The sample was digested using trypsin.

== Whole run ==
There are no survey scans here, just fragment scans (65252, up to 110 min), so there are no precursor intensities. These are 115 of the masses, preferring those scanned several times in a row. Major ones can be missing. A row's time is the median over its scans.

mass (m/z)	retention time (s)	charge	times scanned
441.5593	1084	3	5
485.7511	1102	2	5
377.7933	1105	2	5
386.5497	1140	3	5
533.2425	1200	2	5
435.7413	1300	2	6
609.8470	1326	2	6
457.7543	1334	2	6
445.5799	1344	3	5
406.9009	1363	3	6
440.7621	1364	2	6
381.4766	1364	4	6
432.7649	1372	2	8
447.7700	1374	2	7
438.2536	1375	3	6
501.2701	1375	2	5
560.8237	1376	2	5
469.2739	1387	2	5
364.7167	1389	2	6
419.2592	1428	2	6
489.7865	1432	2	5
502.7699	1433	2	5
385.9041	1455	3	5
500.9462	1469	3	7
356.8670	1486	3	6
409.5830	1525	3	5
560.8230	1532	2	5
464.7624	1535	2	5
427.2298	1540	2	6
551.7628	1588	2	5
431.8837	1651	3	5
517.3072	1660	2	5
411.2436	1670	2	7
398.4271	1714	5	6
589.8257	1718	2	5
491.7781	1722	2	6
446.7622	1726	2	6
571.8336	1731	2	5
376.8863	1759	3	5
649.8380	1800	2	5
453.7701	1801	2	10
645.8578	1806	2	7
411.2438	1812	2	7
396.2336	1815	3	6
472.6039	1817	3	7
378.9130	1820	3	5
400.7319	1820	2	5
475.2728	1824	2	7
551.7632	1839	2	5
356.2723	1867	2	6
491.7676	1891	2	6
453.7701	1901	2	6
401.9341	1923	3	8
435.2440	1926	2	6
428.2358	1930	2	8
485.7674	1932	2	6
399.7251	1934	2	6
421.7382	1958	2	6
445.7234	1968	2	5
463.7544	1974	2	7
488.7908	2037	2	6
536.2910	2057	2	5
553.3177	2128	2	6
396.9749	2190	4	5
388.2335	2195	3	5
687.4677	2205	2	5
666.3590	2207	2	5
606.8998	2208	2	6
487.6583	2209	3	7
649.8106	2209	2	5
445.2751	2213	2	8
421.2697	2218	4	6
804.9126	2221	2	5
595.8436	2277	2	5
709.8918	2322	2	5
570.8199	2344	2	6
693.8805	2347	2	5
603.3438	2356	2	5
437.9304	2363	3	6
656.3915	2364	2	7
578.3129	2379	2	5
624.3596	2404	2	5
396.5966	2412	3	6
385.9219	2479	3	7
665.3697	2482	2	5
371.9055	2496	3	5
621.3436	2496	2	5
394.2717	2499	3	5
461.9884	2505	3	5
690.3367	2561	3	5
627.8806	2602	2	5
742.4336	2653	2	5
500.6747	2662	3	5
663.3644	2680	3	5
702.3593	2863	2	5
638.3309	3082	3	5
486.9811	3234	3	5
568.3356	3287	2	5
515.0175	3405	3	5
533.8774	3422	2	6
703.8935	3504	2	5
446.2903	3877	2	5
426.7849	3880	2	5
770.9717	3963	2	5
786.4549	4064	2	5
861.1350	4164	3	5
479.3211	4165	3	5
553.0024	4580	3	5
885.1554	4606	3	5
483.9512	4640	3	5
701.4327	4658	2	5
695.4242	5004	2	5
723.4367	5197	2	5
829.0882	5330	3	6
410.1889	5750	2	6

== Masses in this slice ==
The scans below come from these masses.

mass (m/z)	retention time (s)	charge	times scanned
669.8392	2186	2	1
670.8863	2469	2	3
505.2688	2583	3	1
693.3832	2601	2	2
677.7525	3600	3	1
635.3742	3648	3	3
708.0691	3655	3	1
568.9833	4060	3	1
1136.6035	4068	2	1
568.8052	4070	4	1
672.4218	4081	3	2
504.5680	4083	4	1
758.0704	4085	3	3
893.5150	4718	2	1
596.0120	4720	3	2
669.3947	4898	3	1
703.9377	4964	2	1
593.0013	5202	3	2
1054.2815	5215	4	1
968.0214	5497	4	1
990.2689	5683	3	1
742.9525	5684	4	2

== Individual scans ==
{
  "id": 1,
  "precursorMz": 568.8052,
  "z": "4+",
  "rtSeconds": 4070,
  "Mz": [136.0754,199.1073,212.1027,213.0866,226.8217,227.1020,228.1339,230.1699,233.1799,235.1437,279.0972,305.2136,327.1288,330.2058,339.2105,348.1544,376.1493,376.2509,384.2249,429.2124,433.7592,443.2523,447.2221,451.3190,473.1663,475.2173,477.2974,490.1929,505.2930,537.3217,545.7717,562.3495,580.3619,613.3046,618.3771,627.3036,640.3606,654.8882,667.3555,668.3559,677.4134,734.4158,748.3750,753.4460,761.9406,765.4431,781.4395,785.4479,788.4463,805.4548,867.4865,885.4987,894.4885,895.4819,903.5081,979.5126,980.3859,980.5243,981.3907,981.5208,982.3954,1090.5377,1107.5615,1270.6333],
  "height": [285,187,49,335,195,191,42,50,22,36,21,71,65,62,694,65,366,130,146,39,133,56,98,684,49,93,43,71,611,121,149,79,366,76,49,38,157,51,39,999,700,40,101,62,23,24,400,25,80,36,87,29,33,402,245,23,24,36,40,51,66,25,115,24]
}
Candidate sequences:
* (+304.21)-AEYINPDYVPEPEK(+304.21) (0.99)
Peak labels: 451.32 y1+ | 580.36 y2+ | 677.41 y3+ | 339.21 y3++ | 903.51 y5+ | 376.25 b1+ | 505.29 b2+ | 668.36 b3+ | 781.44 b4+ | 895.48 b5+ | 1107.56 b7+ | 1270.63 b8+ | 562.35 y2-H2O+ | 330.21 y3-H2O++ | 788.45 y4-H2O+ | 885.50 y5-H2O+ | 443.25 y5-H2O++ | 1090.54 b7-NH3+ | 477.30 a2+ | 640.36 a3+ | 753.45 a4+ | 867.49 a5+ | 199.11 int. PE-CO | 212.10 int. NP | 213.09 int. PD | 227.10 int. PE | 228.13 int. IN | 279.10 int. DY | 327.13 int. NPD | 376.15 int. PDY | 475.22 int. PDYV | 490.19 int. NPDY | 136.08 Imm-Y | 305.21 whole tag

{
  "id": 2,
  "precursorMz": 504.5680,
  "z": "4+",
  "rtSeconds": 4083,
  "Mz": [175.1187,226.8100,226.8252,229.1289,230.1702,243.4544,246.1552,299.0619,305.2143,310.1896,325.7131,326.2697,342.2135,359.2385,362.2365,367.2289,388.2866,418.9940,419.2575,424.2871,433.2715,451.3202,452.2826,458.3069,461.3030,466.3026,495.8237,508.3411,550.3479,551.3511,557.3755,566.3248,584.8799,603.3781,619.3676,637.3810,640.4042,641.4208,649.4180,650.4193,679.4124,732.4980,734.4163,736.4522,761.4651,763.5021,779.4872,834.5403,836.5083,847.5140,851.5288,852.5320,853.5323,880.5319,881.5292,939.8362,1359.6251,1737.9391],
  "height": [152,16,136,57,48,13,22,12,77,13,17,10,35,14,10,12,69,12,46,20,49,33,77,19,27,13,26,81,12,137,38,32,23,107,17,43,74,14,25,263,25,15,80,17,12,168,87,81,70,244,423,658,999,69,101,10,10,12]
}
Candidate sequences:
* (+304.21)-GAIGMLK(+304.21)VEGK(+304.21) (0.99)
Peak labels: 451.32 y1+ | 508.34 y2+ | 637.38 y3+ | 736.45 y4+ | 584.88 y5++ | 641.42 y6++ | 362.24 b1+ | 433.27 b2+ | 603.38 b4+ | 734.42 b5+ | 640.40 b7++ | 619.37 y3-H2O+ | 310.19 y3-H2O++ | 305.21 whole tag

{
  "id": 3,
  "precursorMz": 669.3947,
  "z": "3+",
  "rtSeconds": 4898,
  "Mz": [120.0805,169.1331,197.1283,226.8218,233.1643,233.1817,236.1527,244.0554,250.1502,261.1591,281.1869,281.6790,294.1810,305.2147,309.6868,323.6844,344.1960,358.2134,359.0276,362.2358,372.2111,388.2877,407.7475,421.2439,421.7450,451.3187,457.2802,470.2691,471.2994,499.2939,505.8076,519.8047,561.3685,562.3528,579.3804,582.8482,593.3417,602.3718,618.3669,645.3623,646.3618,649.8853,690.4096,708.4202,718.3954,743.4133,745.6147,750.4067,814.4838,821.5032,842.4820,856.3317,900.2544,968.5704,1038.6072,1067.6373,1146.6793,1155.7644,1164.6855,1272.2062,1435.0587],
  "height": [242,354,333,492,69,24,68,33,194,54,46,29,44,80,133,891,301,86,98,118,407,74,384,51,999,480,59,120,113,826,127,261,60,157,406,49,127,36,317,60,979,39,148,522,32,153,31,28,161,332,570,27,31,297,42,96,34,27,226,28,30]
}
Candidate sequences:
* (+304.21)-GHFPVPVFLEQK(+304.21) (0.99)
Peak labels: 451.32 y1+ | 579.38 y2+ | 708.42 y3+ | 821.50 y4+ | 968.57 y5+ | 1067.64 y6+ | 1164.69 y7+ | 582.85 y7++ | 362.24 b1+ | 499.29 b2+ | 250.15 b2++ | 646.36 b3+ | 323.68 b3++ | 743.41 b4+ | 372.21 b4++ | 842.48 b5+ | 421.75 b5++ | 470.27 b6++ | 1038.61 b7+ | 519.80 b7++ | 593.34 b8++ | 649.89 b9++ | 561.37 y2-H2O+ | 562.35 y2-NH3+ | 281.68 y2-NH3++ | 690.41 y3-H2O+ | 1146.68 y7-H2O+ | 471.30 a2+ | 618.37 a3+ | 814.48 a5+ | 169.13 int. PV-CO | 197.13 int. PV | 233.16 int. FL-CO | 261.16 int. FL | 294.18 int. PVP | 344.20 int. FPV | 457.28 int. PVFL | 120.08 Imm-F | 305.21 whole tag

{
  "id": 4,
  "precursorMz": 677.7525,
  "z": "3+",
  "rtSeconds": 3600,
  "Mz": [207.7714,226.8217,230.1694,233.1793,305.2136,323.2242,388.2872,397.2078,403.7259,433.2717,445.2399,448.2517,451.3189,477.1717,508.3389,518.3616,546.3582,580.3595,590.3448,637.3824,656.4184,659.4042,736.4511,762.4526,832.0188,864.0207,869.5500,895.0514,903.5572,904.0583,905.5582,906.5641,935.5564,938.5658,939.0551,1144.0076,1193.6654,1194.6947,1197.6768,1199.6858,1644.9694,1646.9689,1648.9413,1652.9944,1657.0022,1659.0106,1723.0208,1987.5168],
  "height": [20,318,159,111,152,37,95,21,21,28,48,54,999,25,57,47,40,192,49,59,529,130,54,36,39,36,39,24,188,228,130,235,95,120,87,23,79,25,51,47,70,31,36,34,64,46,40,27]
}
Against scan 2, this peptide measures about 15.99 Da heavier. Recurring here: that scan's b2+, y1+, y2+, y3+ and y4+.
Candidate sequences:
* (+304.21)-GAIGM(+15.99)LK(+304.21)VEGK(+304.21) (0.99)
Peak labels: 451.32 y1+ | 508.34 y2+ | 637.38 y3+ | 736.45 y4+ | 433.27 b2+ | 546.36 b3+ | 762.45 b9++ | 1652.99 y10-NH3+ | 518.36 a3+ | 656.42 parent-CH4SO+++ | 305.21 whole tag

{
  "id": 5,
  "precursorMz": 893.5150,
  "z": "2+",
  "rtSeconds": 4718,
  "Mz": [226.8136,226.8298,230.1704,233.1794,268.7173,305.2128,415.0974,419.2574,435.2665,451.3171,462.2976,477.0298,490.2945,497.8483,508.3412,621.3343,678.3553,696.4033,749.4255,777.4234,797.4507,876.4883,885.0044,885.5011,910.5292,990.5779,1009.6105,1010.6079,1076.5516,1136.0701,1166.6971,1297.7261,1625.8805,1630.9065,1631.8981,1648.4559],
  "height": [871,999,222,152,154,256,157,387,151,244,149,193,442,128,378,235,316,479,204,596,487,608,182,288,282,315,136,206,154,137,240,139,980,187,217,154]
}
Candidate sequences:
* (+304.21)-NAMGVVLTGMGK(+304.21) (0.99)
Peak labels: 451.32 y1+ | 508.34 y2+ | 696.40 y4+ | 797.45 y5+ | 910.53 y6+ | 1009.61 y7+ | 419.26 b1+ | 490.29 b2+ | 621.33 b3+ | 678.36 b4+ | 777.42 b5+ | 876.49 b6+ | 462.30 a2+ | 749.43 a5+ | 885.00 parent-NH3++ | 305.21 whole tag | 885.50 parent-NH3++ isotope

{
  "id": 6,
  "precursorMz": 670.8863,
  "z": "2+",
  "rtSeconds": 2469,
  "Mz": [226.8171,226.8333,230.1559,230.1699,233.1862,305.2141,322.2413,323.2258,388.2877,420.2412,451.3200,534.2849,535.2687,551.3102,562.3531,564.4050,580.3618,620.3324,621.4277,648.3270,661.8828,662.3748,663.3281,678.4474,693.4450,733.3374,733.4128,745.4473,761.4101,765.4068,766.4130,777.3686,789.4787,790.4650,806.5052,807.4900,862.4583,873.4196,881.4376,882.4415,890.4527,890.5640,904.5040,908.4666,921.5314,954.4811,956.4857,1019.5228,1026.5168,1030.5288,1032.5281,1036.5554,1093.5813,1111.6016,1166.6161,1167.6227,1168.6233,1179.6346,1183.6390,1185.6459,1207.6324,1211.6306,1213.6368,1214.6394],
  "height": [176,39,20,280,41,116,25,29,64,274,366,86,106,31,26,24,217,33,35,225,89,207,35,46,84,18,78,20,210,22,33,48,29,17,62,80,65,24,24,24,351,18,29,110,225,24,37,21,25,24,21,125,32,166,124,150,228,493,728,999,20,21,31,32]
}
Candidate sequences:
* (+304.21)-DDQGGLK(+304.21) (0.99)
Peak labels: 451.32 y1+ | 564.41 y2+ | 621.43 y3+ | 678.45 y4+ | 806.51 y5+ | 921.53 y6+ | 420.24 b1+ | 535.27 b2+ | 663.33 b3+ | 777.37 b5+ | 890.45 b6+ | 789.48 y5-NH3+ | 904.50 y6-NH3+ | 873.42 b6-NH3+ | 862.46 a6+ | 661.88 parent-H2O++ | 662.37 parent-NH3++ | 305.21 whole tag

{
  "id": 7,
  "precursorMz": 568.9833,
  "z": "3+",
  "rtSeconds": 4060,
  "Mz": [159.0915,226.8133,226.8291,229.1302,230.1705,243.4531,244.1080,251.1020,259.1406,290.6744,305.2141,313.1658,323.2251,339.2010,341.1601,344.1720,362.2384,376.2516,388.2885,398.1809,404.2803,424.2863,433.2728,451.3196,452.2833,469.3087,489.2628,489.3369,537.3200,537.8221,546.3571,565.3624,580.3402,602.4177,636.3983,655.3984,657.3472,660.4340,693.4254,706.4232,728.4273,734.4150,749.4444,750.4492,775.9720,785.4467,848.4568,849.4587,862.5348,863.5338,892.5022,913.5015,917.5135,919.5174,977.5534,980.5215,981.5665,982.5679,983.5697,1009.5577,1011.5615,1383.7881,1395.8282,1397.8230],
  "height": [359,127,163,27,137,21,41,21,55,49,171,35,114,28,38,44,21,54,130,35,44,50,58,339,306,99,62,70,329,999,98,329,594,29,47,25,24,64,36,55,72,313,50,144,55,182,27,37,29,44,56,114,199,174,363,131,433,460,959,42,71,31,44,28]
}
Candidate sequences:
* (+304.21)-FQPGWGYNK(+304.21) (0.99)
Peak labels: 451.32 y1+ | 565.36 y2+ | 728.43 y3+ | 785.45 y4+ | 452.28 b1+ | 580.34 b2+ | 734.42 b4+ | 424.29 a1+ | 341.16 int. PGW | 398.18 int. PGWG | 159.09 Imm-W | 305.21 whole tag
Probably co-isolated: (+304.21)-GAIFGLTR, charge 2, m/z 569.85; its peaks: 433.27 b2+ | 546.36 b3+ | 693.43 b4+ | 706.42 y6+ | 750.45 b5+ | 863.53 b6+

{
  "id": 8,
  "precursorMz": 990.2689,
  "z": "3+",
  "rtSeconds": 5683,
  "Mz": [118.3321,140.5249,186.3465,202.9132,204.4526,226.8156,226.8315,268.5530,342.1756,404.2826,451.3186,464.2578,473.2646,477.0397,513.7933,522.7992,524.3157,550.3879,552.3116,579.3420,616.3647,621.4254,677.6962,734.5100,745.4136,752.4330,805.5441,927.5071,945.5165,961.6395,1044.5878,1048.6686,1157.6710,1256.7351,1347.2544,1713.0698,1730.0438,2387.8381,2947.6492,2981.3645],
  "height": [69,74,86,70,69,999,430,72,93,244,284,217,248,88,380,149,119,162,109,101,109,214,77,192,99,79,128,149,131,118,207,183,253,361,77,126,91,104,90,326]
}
Candidate sequences:
* (+304.21)-VPDLDTVIVPIGGGGLISGVALAVK(+304.21) (0.99)
Peak labels: 451.32 y1+ | 550.39 y2+ | 621.43 y3+ | 734.51 y4+ | 805.54 y5+ | 961.64 y7+ | 1048.67 y8+ | 1713.07 y16+ | 404.28 b1+ | 616.36 b3+ | 945.52 b6+ | 1044.59 b7+ | 1157.67 b8+ | 1256.74 b9+ | 927.51 b6-H2O+

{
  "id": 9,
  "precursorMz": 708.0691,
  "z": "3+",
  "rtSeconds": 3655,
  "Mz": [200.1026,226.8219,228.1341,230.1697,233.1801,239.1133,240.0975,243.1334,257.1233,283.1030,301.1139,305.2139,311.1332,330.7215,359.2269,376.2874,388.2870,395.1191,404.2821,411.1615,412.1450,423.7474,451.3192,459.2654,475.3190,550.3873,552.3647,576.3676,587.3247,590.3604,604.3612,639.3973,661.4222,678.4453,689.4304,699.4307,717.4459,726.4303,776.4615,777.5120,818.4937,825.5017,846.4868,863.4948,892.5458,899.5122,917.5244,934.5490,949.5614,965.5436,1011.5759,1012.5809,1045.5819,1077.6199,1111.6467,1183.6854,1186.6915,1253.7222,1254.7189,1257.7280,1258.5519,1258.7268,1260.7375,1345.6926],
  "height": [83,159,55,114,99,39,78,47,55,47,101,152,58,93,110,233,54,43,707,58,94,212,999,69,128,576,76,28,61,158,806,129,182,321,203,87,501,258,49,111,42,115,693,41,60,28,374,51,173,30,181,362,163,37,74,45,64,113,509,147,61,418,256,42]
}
Candidate sequences:
* (+304.21)-VAEIEAQQGDVQVK(+304.21) (0.99)
Peak labels: 451.32 y1+ | 550.39 y2+ | 678.45 y3+ | 777.51 y4+ | 892.55 y5+ | 949.56 y6+ | 1077.62 y7+ | 404.28 b1+ | 475.32 b2+ | 604.36 b3+ | 717.45 b4+ | 846.49 b5+ | 917.52 b6+ | 1045.58 b7+ | 1345.69 b10+ | 661.42 y3-NH3+ | 699.43 b4-H2O+ | 899.51 b6-H2O+ | 376.29 a1+ | 576.37 a3+ | 818.49 a5+ | 200.10 int. AQ | 228.13 int. VQ | 243.13 int. EI | 257.12 int. QQ | 301.11 int. QGD | 305.21 whole tag
Probably co-isolated: (+304.21)-VWVSSTK(+304.21), charge 2, m/z 707.93; its peaks: 552.36 y2+ | 590.36 b2+ | 639.40 y3+ | 689.43 b3+ | 726.43 y4+ | 776.46 b4+ | 825.50 y5+ | 863.49 b5+ | 1011.58 y6+

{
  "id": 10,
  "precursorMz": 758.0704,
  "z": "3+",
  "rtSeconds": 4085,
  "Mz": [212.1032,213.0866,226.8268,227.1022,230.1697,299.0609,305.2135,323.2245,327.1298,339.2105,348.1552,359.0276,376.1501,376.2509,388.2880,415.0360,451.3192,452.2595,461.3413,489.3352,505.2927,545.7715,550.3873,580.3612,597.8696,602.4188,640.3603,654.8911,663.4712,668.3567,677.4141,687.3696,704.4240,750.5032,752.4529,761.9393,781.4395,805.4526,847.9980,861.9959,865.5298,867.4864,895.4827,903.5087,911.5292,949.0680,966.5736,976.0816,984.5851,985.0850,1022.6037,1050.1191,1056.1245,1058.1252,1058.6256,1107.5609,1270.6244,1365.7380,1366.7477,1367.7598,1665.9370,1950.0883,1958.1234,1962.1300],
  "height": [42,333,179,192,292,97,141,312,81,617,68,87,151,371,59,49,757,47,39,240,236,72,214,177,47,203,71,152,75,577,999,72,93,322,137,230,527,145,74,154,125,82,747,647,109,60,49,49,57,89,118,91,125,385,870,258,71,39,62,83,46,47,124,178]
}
Same neutral mass as scan 1, at another charge and at about the same time. Shared peaks include that scan's b5+, b7+, b8+, y1+, y2+, y3+, y3++ and y5+.
Candidate sequences:
* (+304.21)-AEYINPDYVPEPEK(+304.21) (0.99)
Peak labels: 451.32 y1+ | 580.36 y2+ | 677.41 y3+ | 339.21 y3++ | 903.51 y5+ | 452.26 y5++ | 376.25 b1+ | 505.29 b2+ | 668.36 b3+ | 781.44 b4+ | 895.48 b5+ | 1107.56 b7+ | 1270.62 b8+ | 640.36 a3+ | 867.49 a5+ | 212.10 int. NP | 213.09 int. PD | 227.10 int. PE | 327.13 int. NPD | 376.15 int. PDY | 305.21 whole tag

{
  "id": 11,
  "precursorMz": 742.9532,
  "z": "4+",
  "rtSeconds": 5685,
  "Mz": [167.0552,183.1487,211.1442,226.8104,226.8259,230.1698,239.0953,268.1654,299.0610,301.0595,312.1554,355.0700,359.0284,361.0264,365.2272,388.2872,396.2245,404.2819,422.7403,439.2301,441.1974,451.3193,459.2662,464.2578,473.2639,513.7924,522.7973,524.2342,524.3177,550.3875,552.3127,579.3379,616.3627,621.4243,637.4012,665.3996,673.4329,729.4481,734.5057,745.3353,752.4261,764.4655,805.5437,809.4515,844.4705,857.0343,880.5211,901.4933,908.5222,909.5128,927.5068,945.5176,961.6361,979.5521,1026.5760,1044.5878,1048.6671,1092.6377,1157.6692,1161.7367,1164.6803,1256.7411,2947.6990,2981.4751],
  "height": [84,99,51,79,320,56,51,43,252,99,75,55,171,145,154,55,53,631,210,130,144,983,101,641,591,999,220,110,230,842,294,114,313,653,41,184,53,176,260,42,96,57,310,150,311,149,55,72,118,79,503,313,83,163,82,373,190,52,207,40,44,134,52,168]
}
Same neutral mass as scan 8, at another charge and at about the same time. Recurring here: scan 8's b9+, y1+, y2+, y3+, y4+, y5+, y7+ and y8+.
Candidate sequences:
* (+304.21)-VPDLDTVIVPIGGGGLISGVALAVK(+304.21) (0.99)
Peak labels: 451.32 y1+ | 550.39 y2+ | 621.42 y3+ | 734.51 y4+ | 805.54 y5+ | 961.64 y7+ | 1048.67 y8+ | 1161.74 y9+ | 857.03 y16++ | 404.28 b1+ | 616.36 b3+ | 729.45 b4+ | 844.47 b5+ | 945.52 b6+ | 1044.59 b7+ | 1157.67 b8+ | 1256.74 b9+ | 927.51 b6-H2O+ | 1026.58 b7-H2O+ | 183.15 int. PI-CO | 211.14 int. PI | 268.17 int. PIG | 439.23 int. PIGGGG | 441.20 int. PDLD

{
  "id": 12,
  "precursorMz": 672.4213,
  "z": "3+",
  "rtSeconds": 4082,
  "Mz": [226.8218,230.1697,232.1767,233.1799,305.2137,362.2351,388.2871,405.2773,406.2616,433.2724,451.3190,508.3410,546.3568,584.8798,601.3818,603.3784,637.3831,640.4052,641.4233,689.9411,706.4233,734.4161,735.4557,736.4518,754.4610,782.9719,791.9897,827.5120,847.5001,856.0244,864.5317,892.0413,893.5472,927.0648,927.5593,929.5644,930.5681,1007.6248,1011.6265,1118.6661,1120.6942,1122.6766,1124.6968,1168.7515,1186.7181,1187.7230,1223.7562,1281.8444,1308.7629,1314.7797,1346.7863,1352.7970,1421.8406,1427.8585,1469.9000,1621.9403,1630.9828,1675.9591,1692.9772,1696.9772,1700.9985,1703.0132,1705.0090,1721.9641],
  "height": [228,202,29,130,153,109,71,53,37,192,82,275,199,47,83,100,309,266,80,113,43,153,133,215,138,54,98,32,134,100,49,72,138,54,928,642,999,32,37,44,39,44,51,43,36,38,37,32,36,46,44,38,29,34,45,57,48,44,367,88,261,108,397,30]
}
Same neutral mass as scan 2, in a different charge state and at about the same time. Shared peaks include that scan's b5+, b7++, y1+, y2+, y3+, y4+, y5++ and y6++.
Candidate sequences:
* (+304.21)-GAIGMLK(+304.21)VEGK(+304.21) (0.99)
Peak labels: 451.32 y1+ | 508.34 y2+ | 637.38 y3+ | 736.45 y4+ | 1168.75 y5+ | 584.88 y5++ | 1281.84 y6+ | 641.42 y6++ | 1469.90 y8+ | 735.46 y8++ | 791.99 y9++ | 827.51 y10++ | 362.24 b1+ | 433.27 b2+ | 546.36 b3+ | 603.38 b4+ | 734.42 b5+ | 847.50 b6+ | 640.41 b7++ | 689.94 b8++ | 754.46 b9++ | 782.97 b10++ | 405.28 a2+ | 706.42 a5+ | 305.21 whole tag

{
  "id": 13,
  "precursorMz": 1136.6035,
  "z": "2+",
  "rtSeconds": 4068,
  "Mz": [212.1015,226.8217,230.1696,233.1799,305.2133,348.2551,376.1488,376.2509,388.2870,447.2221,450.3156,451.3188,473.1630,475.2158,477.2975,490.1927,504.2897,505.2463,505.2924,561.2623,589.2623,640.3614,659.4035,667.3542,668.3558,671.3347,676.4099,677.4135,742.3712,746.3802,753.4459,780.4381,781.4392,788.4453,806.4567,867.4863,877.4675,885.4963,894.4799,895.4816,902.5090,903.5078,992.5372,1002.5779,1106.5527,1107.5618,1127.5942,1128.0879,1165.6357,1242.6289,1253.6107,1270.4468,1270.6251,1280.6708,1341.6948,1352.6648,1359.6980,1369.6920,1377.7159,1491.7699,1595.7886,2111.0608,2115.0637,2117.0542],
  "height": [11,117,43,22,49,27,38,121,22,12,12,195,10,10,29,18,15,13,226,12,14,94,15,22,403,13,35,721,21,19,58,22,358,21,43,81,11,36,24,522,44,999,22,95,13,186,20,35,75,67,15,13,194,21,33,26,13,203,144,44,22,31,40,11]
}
The same neutral mass as scan 1, in a different charge state and at about the same time. Recurring here: scan 1's b3+, b4+, b5+, b7+, b8+, y1+, y3+ and y5+.
Candidate sequences:
* (+304.21)-AEYINPDYVPEPEK(+304.21) (0.99)
Peak labels: 451.32 y1+ | 677.41 y3+ | 806.46 y4+ | 903.51 y5+ | 1002.58 y6+ | 1165.64 y7+ | 1280.67 y8+ | 1377.72 y9+ | 1491.77 y10+ | 746.38 y10++ | 376.25 b1+ | 505.29 b2+ | 668.36 b3+ | 781.44 b4+ | 895.48 b5+ | 992.54 b6+ | 1107.56 b7+ | 1270.63 b8+ | 1369.69 b9+ | 1595.79 b11+ | 659.40 y3-H2O+ | 788.45 y4-H2O+ | 885.50 y5-H2O+ | 1359.70 y9-H2O+ | 877.47 b5-H2O+ | 1352.66 b9-NH3+ | 348.26 a1+ | 477.30 a2+ | 640.36 a3+ | 753.45 a4+ | 867.49 a5+ | 1242.63 a8+ | 1341.69 a9+ | 1127.59 parent-H2O++ | 1128.09 parent-NH3++ | 212.10 int. NP | 376.15 int. PDY | 475.22 int. PDYV | 490.19 int. NPDY | 305.21 whole tag

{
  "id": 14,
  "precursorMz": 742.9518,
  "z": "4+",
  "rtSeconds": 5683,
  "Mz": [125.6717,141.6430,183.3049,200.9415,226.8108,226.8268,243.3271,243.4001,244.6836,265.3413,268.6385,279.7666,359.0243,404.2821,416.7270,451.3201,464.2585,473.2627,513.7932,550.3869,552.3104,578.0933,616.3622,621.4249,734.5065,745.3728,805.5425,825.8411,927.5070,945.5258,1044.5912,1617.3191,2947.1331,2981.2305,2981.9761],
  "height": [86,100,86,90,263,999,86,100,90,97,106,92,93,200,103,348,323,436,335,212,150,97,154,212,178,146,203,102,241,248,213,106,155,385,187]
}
The same precursor as scan 11 and at about the same time. The peaks in common include that scan's b3+, b6+, b7+, y1+, y2+, y3+, y4+ and y5+.
Candidate sequences:
* (+304.21)-VPDLDTVIVPIGGGGLISGVALAVK(+304.21) (0.90)
Peak labels: 451.32 y1+ | 550.39 y2+ | 621.42 y3+ | 734.51 y4+ | 805.54 y5+ | 404.28 b1+ | 616.36 b3+ | 945.53 b6+ | 1044.59 b7+ | 927.51 b6-H2O+

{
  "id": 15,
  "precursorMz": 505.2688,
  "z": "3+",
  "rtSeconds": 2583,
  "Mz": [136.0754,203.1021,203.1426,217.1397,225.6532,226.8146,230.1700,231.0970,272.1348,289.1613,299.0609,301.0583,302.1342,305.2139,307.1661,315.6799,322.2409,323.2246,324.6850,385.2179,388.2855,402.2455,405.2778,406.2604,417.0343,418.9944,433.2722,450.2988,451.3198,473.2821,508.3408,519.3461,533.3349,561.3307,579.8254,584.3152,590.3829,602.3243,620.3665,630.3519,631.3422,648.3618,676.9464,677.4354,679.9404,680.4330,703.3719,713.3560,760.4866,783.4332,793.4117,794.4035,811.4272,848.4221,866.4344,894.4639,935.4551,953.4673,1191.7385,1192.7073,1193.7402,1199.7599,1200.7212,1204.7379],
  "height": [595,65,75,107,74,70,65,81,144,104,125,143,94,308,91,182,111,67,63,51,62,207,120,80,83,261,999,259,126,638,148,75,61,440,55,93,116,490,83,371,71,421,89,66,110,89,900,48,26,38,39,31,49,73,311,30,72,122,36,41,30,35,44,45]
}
Candidate sequences:
* (+304.21)-QQSYTEALNR (0.99)
Peak labels: 289.16 y2+ | 402.25 y3+ | 473.28 y4+ | 602.32 y5+ | 703.37 y6+ | 866.43 y7+ | 953.47 y8+ | 433.27 b1+ | 561.33 b2+ | 648.36 b3+ | 811.43 b4+ | 272.13 y2-NH3+ | 385.22 y3-NH3+ | 584.32 y5-H2O+ | 848.42 y7-H2O+ | 935.46 y8-H2O+ | 630.35 b3-H2O+ | 631.34 b3-NH3+ | 793.41 b4-H2O+ | 794.40 b4-NH3+ | 894.46 b5-H2O+ | 405.28 a1+ | 533.33 a2+ | 620.37 a3+ | 783.43 a4+ | 203.10 int. TE-CO | 231.10 int. TE | 302.13 int. TEA | 136.08 Imm-Y | 305.21 whole tag

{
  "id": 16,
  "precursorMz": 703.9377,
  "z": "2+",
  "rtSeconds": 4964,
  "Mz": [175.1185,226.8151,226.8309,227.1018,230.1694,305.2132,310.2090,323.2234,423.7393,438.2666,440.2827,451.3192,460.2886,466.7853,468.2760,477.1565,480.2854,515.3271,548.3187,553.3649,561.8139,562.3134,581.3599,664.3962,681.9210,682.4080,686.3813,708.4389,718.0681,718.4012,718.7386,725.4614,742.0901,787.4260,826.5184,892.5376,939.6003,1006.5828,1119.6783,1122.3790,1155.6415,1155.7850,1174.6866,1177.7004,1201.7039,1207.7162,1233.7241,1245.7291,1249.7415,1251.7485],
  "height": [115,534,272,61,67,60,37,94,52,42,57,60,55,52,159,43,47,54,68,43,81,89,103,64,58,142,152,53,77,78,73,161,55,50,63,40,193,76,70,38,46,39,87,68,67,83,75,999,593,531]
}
Candidate sequences:
* (+304.21)-YLTPIGGLIR (0.99)
Peak labels: 175.12 y1+ | 515.33 y5+ | 725.46 y7+ | 826.52 y8+ | 939.60 y9+ | 468.28 b1+ | 581.36 b2+ | 682.41 b3+ | 892.54 b5+ | 1006.58 b7+ | 1119.68 b8+ | 708.44 y7-NH3+ | 664.40 b3-H2O+ | 440.28 a1+ | 553.36 a2+ | 438.27 int. PIGGL | 305.21 whole tag

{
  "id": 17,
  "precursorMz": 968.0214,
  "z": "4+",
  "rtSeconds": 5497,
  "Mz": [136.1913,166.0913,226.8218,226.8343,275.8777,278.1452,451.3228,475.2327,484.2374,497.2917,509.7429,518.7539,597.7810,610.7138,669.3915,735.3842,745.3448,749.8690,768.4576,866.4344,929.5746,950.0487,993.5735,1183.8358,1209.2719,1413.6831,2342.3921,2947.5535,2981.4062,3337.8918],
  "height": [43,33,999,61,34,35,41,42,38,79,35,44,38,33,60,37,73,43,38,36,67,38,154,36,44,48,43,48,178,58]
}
Candidate sequences:
* (+304.21)-ETAEMTSASILQNTAVSVLAQANQLPQVAM(+15.99)K(+304.21) (0.60)
Peak labels: 451.32 y1+ | 669.39 y3+ | 768.46 y4+ | 993.57 y6+ | 497.29 y6++ | 735.38 b4+ | 866.43 b5+ | 929.57 y6-CH4SO+

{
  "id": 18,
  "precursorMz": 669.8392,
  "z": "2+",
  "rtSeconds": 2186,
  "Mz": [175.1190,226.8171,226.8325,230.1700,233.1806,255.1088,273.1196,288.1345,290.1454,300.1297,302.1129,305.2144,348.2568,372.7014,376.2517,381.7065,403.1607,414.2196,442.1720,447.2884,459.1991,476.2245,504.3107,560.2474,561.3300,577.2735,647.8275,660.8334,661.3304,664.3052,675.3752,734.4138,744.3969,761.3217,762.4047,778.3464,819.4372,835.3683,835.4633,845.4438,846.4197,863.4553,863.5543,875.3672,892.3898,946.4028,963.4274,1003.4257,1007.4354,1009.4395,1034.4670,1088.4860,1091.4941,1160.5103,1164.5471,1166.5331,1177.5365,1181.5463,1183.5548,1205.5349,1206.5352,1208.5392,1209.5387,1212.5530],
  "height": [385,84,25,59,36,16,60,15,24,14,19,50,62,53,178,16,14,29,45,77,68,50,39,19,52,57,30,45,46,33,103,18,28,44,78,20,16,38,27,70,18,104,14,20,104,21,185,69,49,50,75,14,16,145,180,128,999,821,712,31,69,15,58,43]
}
Candidate sequences:
* (+304.21)-AAGGNSTWDR (0.99)
Peak labels: 175.12 y1+ | 290.15 y2+ | 476.22 y3+ | 577.27 y4+ | 664.31 y5+ | 778.35 y6+ | 835.37 y7+ | 892.39 y8+ | 963.43 y9+ | 376.25 b1+ | 447.29 b2+ | 504.31 b3+ | 561.33 b4+ | 675.38 b5+ | 762.40 b6+ | 863.46 b7+ | 273.12 y2-NH3+ | 459.20 y3-NH3+ | 560.25 y4-NH3+ | 761.32 y6-NH3+ | 875.37 y8-NH3+ | 946.40 y9-NH3+ | 744.40 b6-H2O+ | 845.44 b7-H2O+ | 846.42 b7-NH3+ | 348.26 a1+ | 734.41 a6+ | 835.46 a7+ | 660.83 parent-H2O++ | 661.33 parent-NH3++ | 300.13 int. AGGN | 403.16 int. TWD | 305.21 whole tag

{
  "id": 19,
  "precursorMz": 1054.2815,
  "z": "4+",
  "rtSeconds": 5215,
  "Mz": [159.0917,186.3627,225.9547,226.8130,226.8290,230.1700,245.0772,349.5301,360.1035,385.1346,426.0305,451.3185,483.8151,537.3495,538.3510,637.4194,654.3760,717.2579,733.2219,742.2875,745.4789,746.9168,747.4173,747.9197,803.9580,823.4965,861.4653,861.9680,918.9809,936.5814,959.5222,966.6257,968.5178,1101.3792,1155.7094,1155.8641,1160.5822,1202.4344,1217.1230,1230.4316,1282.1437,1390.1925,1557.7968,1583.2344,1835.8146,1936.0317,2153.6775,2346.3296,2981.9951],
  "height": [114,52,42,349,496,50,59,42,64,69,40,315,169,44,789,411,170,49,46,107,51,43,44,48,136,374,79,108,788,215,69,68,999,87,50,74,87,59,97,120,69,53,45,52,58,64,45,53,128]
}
Candidate sequences:
* (+304.21)-TK(+304.21)QPEDWLDDVPGDDIEDEDDEIIWVSK(+304.21) (0.99)
Peak labels: 451.32 y1+ | 538.35 y2+ | 637.42 y3+ | 823.50 y4+ | 936.58 y5+ | 966.63 b3+ | 483.82 b3++ | 654.38 b6++ | 747.42 b7++ | 803.96 b8++ | 861.47 b9++ | 918.98 b10++ | 1936.03 b11+ | 968.52 b11++ | 1160.58 b15++ | 1217.12 b16++ | 1583.23 b22++ | 245.08 int. ED | 360.10 int. DED | 385.13 int. PGDD | 159.09 Imm-W | 747.92 b7++ isotope | 861.97 b9++ isotope

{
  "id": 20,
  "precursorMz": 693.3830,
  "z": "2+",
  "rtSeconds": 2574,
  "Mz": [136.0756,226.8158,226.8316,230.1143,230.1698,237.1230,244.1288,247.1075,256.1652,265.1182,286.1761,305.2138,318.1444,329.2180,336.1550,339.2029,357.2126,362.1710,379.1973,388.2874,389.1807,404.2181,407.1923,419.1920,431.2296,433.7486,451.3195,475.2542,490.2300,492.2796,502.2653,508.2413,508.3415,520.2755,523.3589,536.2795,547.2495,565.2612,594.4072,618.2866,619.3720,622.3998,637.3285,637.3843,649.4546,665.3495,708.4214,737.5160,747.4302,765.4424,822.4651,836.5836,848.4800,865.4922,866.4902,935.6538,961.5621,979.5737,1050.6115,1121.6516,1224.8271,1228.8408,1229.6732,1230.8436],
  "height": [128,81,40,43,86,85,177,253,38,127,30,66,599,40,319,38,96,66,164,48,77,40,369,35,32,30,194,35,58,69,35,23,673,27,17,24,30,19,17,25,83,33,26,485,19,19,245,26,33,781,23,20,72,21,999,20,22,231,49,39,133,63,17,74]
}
Candidate sequences:
* YTAAITGAEGK(+304.21) (0.99)
Peak labels: 451.32 y1+ | 508.34 y2+ | 637.38 y3+ | 708.42 y4+ | 765.44 y5+ | 866.49 y6+ | 433.75 y6++ | 979.57 y7+ | 1050.61 y8+ | 1121.65 y9+ | 265.12 b2+ | 336.16 b3+ | 407.19 b4+ | 520.28 b5+ | 619.37 y3-H2O+ | 747.43 y5-H2O+ | 848.48 y6-H2O+ | 961.56 y7-H2O+ | 247.11 b2-H2O+ | 318.14 b3-H2O+ | 389.18 b4-H2O+ | 502.27 b5-H2O+ | 237.12 a2+ | 379.20 a4+ | 492.28 a5+ | 230.11 int. TGA | 244.13 int. TAA | 256.17 int. AAI | 286.18 int. AIT | 357.21 int. TAAI | 136.08 Imm-Y | 305.21 whole tag

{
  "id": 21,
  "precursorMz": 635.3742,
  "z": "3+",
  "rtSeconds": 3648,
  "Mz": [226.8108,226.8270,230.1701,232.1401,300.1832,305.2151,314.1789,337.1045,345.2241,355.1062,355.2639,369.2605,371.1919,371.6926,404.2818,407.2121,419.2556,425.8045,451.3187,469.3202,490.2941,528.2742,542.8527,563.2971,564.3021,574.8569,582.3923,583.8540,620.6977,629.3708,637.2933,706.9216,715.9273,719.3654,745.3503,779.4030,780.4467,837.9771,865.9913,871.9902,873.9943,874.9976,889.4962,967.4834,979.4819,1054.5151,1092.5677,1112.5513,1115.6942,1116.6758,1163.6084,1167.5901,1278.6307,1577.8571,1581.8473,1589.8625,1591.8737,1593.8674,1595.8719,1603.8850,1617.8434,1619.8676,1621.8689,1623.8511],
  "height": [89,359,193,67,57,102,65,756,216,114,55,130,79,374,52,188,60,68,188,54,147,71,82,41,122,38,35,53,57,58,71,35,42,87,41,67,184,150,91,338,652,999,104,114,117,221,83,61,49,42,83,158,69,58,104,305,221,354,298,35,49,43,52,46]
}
Candidate sequences:
* (+304.21)-K(+304.21)LSFTGSTEIGR (0.99)
Peak labels: 232.14 y2+ | 345.22 y3+ | 719.37 y7+ | 967.48 y9+ | 1054.52 y10+ | 1167.59 y11+ | 369.26 b1++ | 425.80 b2++ | 469.32 b3++ | 542.85 b4++ | 715.93 b8++ | 780.45 b9++ | 706.92 b8-H2O++ | 629.37 parent-H2O+++ | 305.22 whole tag
Probably co-isolated: (+304.21)-NAHDALEAYQEAIR, charge 3, m/z 635.66; its peaks: 490.29 b2+ | 779.40 y6+ | 979.48 y8+ | 1092.57 y9+ | 1163.61 y10+ | 1278.63 y11+

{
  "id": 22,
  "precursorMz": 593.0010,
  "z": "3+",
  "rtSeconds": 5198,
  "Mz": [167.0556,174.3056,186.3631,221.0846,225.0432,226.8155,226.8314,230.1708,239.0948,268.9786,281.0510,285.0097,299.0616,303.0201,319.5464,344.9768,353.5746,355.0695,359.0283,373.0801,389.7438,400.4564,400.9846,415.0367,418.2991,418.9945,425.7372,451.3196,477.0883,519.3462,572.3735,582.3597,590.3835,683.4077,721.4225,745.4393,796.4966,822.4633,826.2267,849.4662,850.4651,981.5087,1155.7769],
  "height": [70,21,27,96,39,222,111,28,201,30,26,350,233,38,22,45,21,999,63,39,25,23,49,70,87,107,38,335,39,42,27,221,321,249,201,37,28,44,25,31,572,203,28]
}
Candidate sequences:
* (+304.21)-ITAMEMLTMK(+304.21) (0.99)
Peak labels: 451.32 y1+ | 582.36 y2+ | 683.41 y3+ | 796.50 y4+ | 418.30 b1+ | 519.35 b2+ | 590.38 b3+ | 721.42 b4+ | 850.47 b5+ | 981.51 b6+ | 389.74 y4-H2O++ | 572.37 b3-H2O+

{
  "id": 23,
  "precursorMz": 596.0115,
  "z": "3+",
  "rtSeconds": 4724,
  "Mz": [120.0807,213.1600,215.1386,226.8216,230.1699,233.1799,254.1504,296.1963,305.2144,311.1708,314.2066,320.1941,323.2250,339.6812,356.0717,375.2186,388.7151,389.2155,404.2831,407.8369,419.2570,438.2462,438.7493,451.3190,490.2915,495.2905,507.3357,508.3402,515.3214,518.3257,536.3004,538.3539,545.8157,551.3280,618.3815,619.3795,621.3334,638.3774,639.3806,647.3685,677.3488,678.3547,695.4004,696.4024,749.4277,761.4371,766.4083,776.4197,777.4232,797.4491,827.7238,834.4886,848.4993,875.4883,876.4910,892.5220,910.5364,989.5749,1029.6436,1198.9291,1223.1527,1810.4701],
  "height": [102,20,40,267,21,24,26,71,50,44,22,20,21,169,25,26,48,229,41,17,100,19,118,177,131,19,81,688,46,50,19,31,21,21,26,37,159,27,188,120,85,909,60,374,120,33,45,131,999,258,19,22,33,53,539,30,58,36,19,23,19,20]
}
Same neutral mass as scan 5, in a different charge state and at about the same time. The peaks in common include that scan's b4+, b5+, b6+, y1+, y2+, y4+, y5+ and y6+.
Candidate sequences:
* (+304.21)-NAMGVVLTGMGK(+304.21) (0.99)
Peak labels: 451.32 y1+ | 508.34 y2+ | 639.38 y3+ | 320.19 y3++ | 696.40 y4+ | 797.45 y5+ | 910.54 y6+ | 419.26 b1+ | 490.29 b2+ | 621.33 b3+ | 678.35 b4+ | 777.42 b5+ | 876.49 b6+ | 989.57 b7+ | 892.52 y6-H2O+ | 749.43 a5+ | 848.50 a6+ | 213.16 int. VL | 215.14 int. LT | 296.20 int. VLT-H2O | 314.21 int. VLT | 305.21 whole tag

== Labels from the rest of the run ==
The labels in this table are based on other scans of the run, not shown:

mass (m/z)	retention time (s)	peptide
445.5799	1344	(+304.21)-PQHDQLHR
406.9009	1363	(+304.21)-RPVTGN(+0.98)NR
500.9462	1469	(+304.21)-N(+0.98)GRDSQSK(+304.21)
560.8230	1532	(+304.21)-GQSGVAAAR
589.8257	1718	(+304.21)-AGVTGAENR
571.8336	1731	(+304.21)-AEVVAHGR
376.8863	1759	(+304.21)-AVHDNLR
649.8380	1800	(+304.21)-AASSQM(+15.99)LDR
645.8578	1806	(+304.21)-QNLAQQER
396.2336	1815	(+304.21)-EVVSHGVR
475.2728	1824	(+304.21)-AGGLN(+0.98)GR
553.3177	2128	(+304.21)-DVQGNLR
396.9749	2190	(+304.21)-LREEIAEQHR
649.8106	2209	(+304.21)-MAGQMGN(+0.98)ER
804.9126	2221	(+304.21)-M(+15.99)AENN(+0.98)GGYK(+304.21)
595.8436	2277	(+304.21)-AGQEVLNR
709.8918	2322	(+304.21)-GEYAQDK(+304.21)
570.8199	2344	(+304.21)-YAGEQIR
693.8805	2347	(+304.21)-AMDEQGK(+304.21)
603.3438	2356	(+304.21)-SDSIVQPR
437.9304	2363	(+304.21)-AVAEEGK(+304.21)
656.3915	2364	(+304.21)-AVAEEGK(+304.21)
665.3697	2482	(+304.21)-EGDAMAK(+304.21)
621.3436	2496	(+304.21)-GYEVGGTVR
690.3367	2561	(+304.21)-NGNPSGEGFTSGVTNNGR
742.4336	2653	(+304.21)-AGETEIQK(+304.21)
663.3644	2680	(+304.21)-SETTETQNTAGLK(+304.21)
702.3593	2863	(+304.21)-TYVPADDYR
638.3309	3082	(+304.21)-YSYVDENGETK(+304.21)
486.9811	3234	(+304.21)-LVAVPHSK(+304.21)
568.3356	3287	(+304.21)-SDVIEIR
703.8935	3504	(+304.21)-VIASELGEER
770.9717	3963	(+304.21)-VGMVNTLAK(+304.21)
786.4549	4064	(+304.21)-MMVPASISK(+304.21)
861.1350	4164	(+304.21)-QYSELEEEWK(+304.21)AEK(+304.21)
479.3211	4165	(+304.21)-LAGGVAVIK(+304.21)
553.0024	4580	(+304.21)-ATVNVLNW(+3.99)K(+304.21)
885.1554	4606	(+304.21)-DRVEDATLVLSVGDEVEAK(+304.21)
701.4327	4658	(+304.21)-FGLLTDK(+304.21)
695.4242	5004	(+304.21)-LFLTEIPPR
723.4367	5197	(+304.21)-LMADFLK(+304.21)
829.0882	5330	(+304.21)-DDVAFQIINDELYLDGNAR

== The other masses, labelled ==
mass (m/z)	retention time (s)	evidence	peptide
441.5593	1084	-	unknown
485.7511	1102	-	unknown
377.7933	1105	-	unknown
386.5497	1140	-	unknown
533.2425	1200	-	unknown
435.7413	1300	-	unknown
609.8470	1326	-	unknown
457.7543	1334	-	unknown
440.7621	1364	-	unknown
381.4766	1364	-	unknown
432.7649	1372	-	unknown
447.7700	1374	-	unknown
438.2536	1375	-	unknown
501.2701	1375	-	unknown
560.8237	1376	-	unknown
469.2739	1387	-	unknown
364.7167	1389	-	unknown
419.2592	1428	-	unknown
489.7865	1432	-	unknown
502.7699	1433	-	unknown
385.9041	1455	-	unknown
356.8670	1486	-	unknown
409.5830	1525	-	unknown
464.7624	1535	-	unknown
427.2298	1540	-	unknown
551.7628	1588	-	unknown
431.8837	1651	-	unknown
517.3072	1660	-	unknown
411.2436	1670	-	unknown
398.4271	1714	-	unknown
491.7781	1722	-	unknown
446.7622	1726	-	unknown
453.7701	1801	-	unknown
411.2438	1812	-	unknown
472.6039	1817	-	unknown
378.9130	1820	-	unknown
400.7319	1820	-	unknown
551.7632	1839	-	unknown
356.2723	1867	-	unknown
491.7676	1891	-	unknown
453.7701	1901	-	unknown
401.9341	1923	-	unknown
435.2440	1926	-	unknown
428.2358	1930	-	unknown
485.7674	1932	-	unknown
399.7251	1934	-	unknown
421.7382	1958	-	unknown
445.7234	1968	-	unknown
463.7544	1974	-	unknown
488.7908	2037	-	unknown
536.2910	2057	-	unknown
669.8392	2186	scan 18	(+304.21)-AAGGNSTWDR
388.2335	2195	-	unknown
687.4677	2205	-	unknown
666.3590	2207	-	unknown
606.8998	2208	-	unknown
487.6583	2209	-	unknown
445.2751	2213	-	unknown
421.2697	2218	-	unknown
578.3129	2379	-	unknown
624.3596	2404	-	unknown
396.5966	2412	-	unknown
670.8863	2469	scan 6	(+304.21)-DDQGGLK(+304.21)
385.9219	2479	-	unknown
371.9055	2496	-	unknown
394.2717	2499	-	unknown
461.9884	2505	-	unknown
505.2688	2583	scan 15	(+304.21)-QQSYTEALNR
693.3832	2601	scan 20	YTAAITGAEGK(+304.21)
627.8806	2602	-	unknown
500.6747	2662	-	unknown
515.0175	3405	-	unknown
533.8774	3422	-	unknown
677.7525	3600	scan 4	(+304.21)-GAIGM(+15.99)LK(+304.21)VEGK(+304.21)
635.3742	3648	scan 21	(+304.21)-K(+304.21)LSFTGSTEIGR
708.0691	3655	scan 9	(+304.21)-VAEIEAQQGDVQVK(+304.21)
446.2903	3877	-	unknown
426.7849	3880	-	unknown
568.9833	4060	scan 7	(+304.21)-FQPGWGYNK(+304.21)
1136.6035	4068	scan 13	(+304.21)-AEYINPDYVPEPEK(+304.21)
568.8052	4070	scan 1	(+304.21)-AEYINPDYVPEPEK(+304.21)
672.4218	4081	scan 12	(+304.21)-GAIGMLK(+304.21)VEGK(+304.21)
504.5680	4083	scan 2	(+304.21)-GAIGMLK(+304.21)VEGK(+304.21)
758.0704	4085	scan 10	(+304.21)-AEYINPDYVPEPEK(+304.21)
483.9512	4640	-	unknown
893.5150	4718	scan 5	(+304.21)-NAMGVVLTGMGK(+304.21)
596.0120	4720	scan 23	(+304.21)-NAMGVVLTGMGK(+304.21)
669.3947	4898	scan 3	(+304.21)-GHFPVPVFLEQK(+304.21)
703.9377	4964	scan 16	(+304.21)-YLTPIGGLIR
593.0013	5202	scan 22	(+304.21)-ITAMEMLTMK(+304.21)
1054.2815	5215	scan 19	(+304.21)-TK(+304.21)QPEDWLDDVPGDDIEDEDDEIIWVSK(+304.21)
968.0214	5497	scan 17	(+304.21)-ETAEMTSASILQNTAVSVLAQANQLPQVAM(+15.99)K(+304.21) (uncertain)
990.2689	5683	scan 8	(+304.21)-VPDLDTVIVPIGGGGLISGVALAVK(+304.21)
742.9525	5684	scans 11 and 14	(+304.21)-VPDLDTVIVPIGGGGLISGVALAVK(+304.21)
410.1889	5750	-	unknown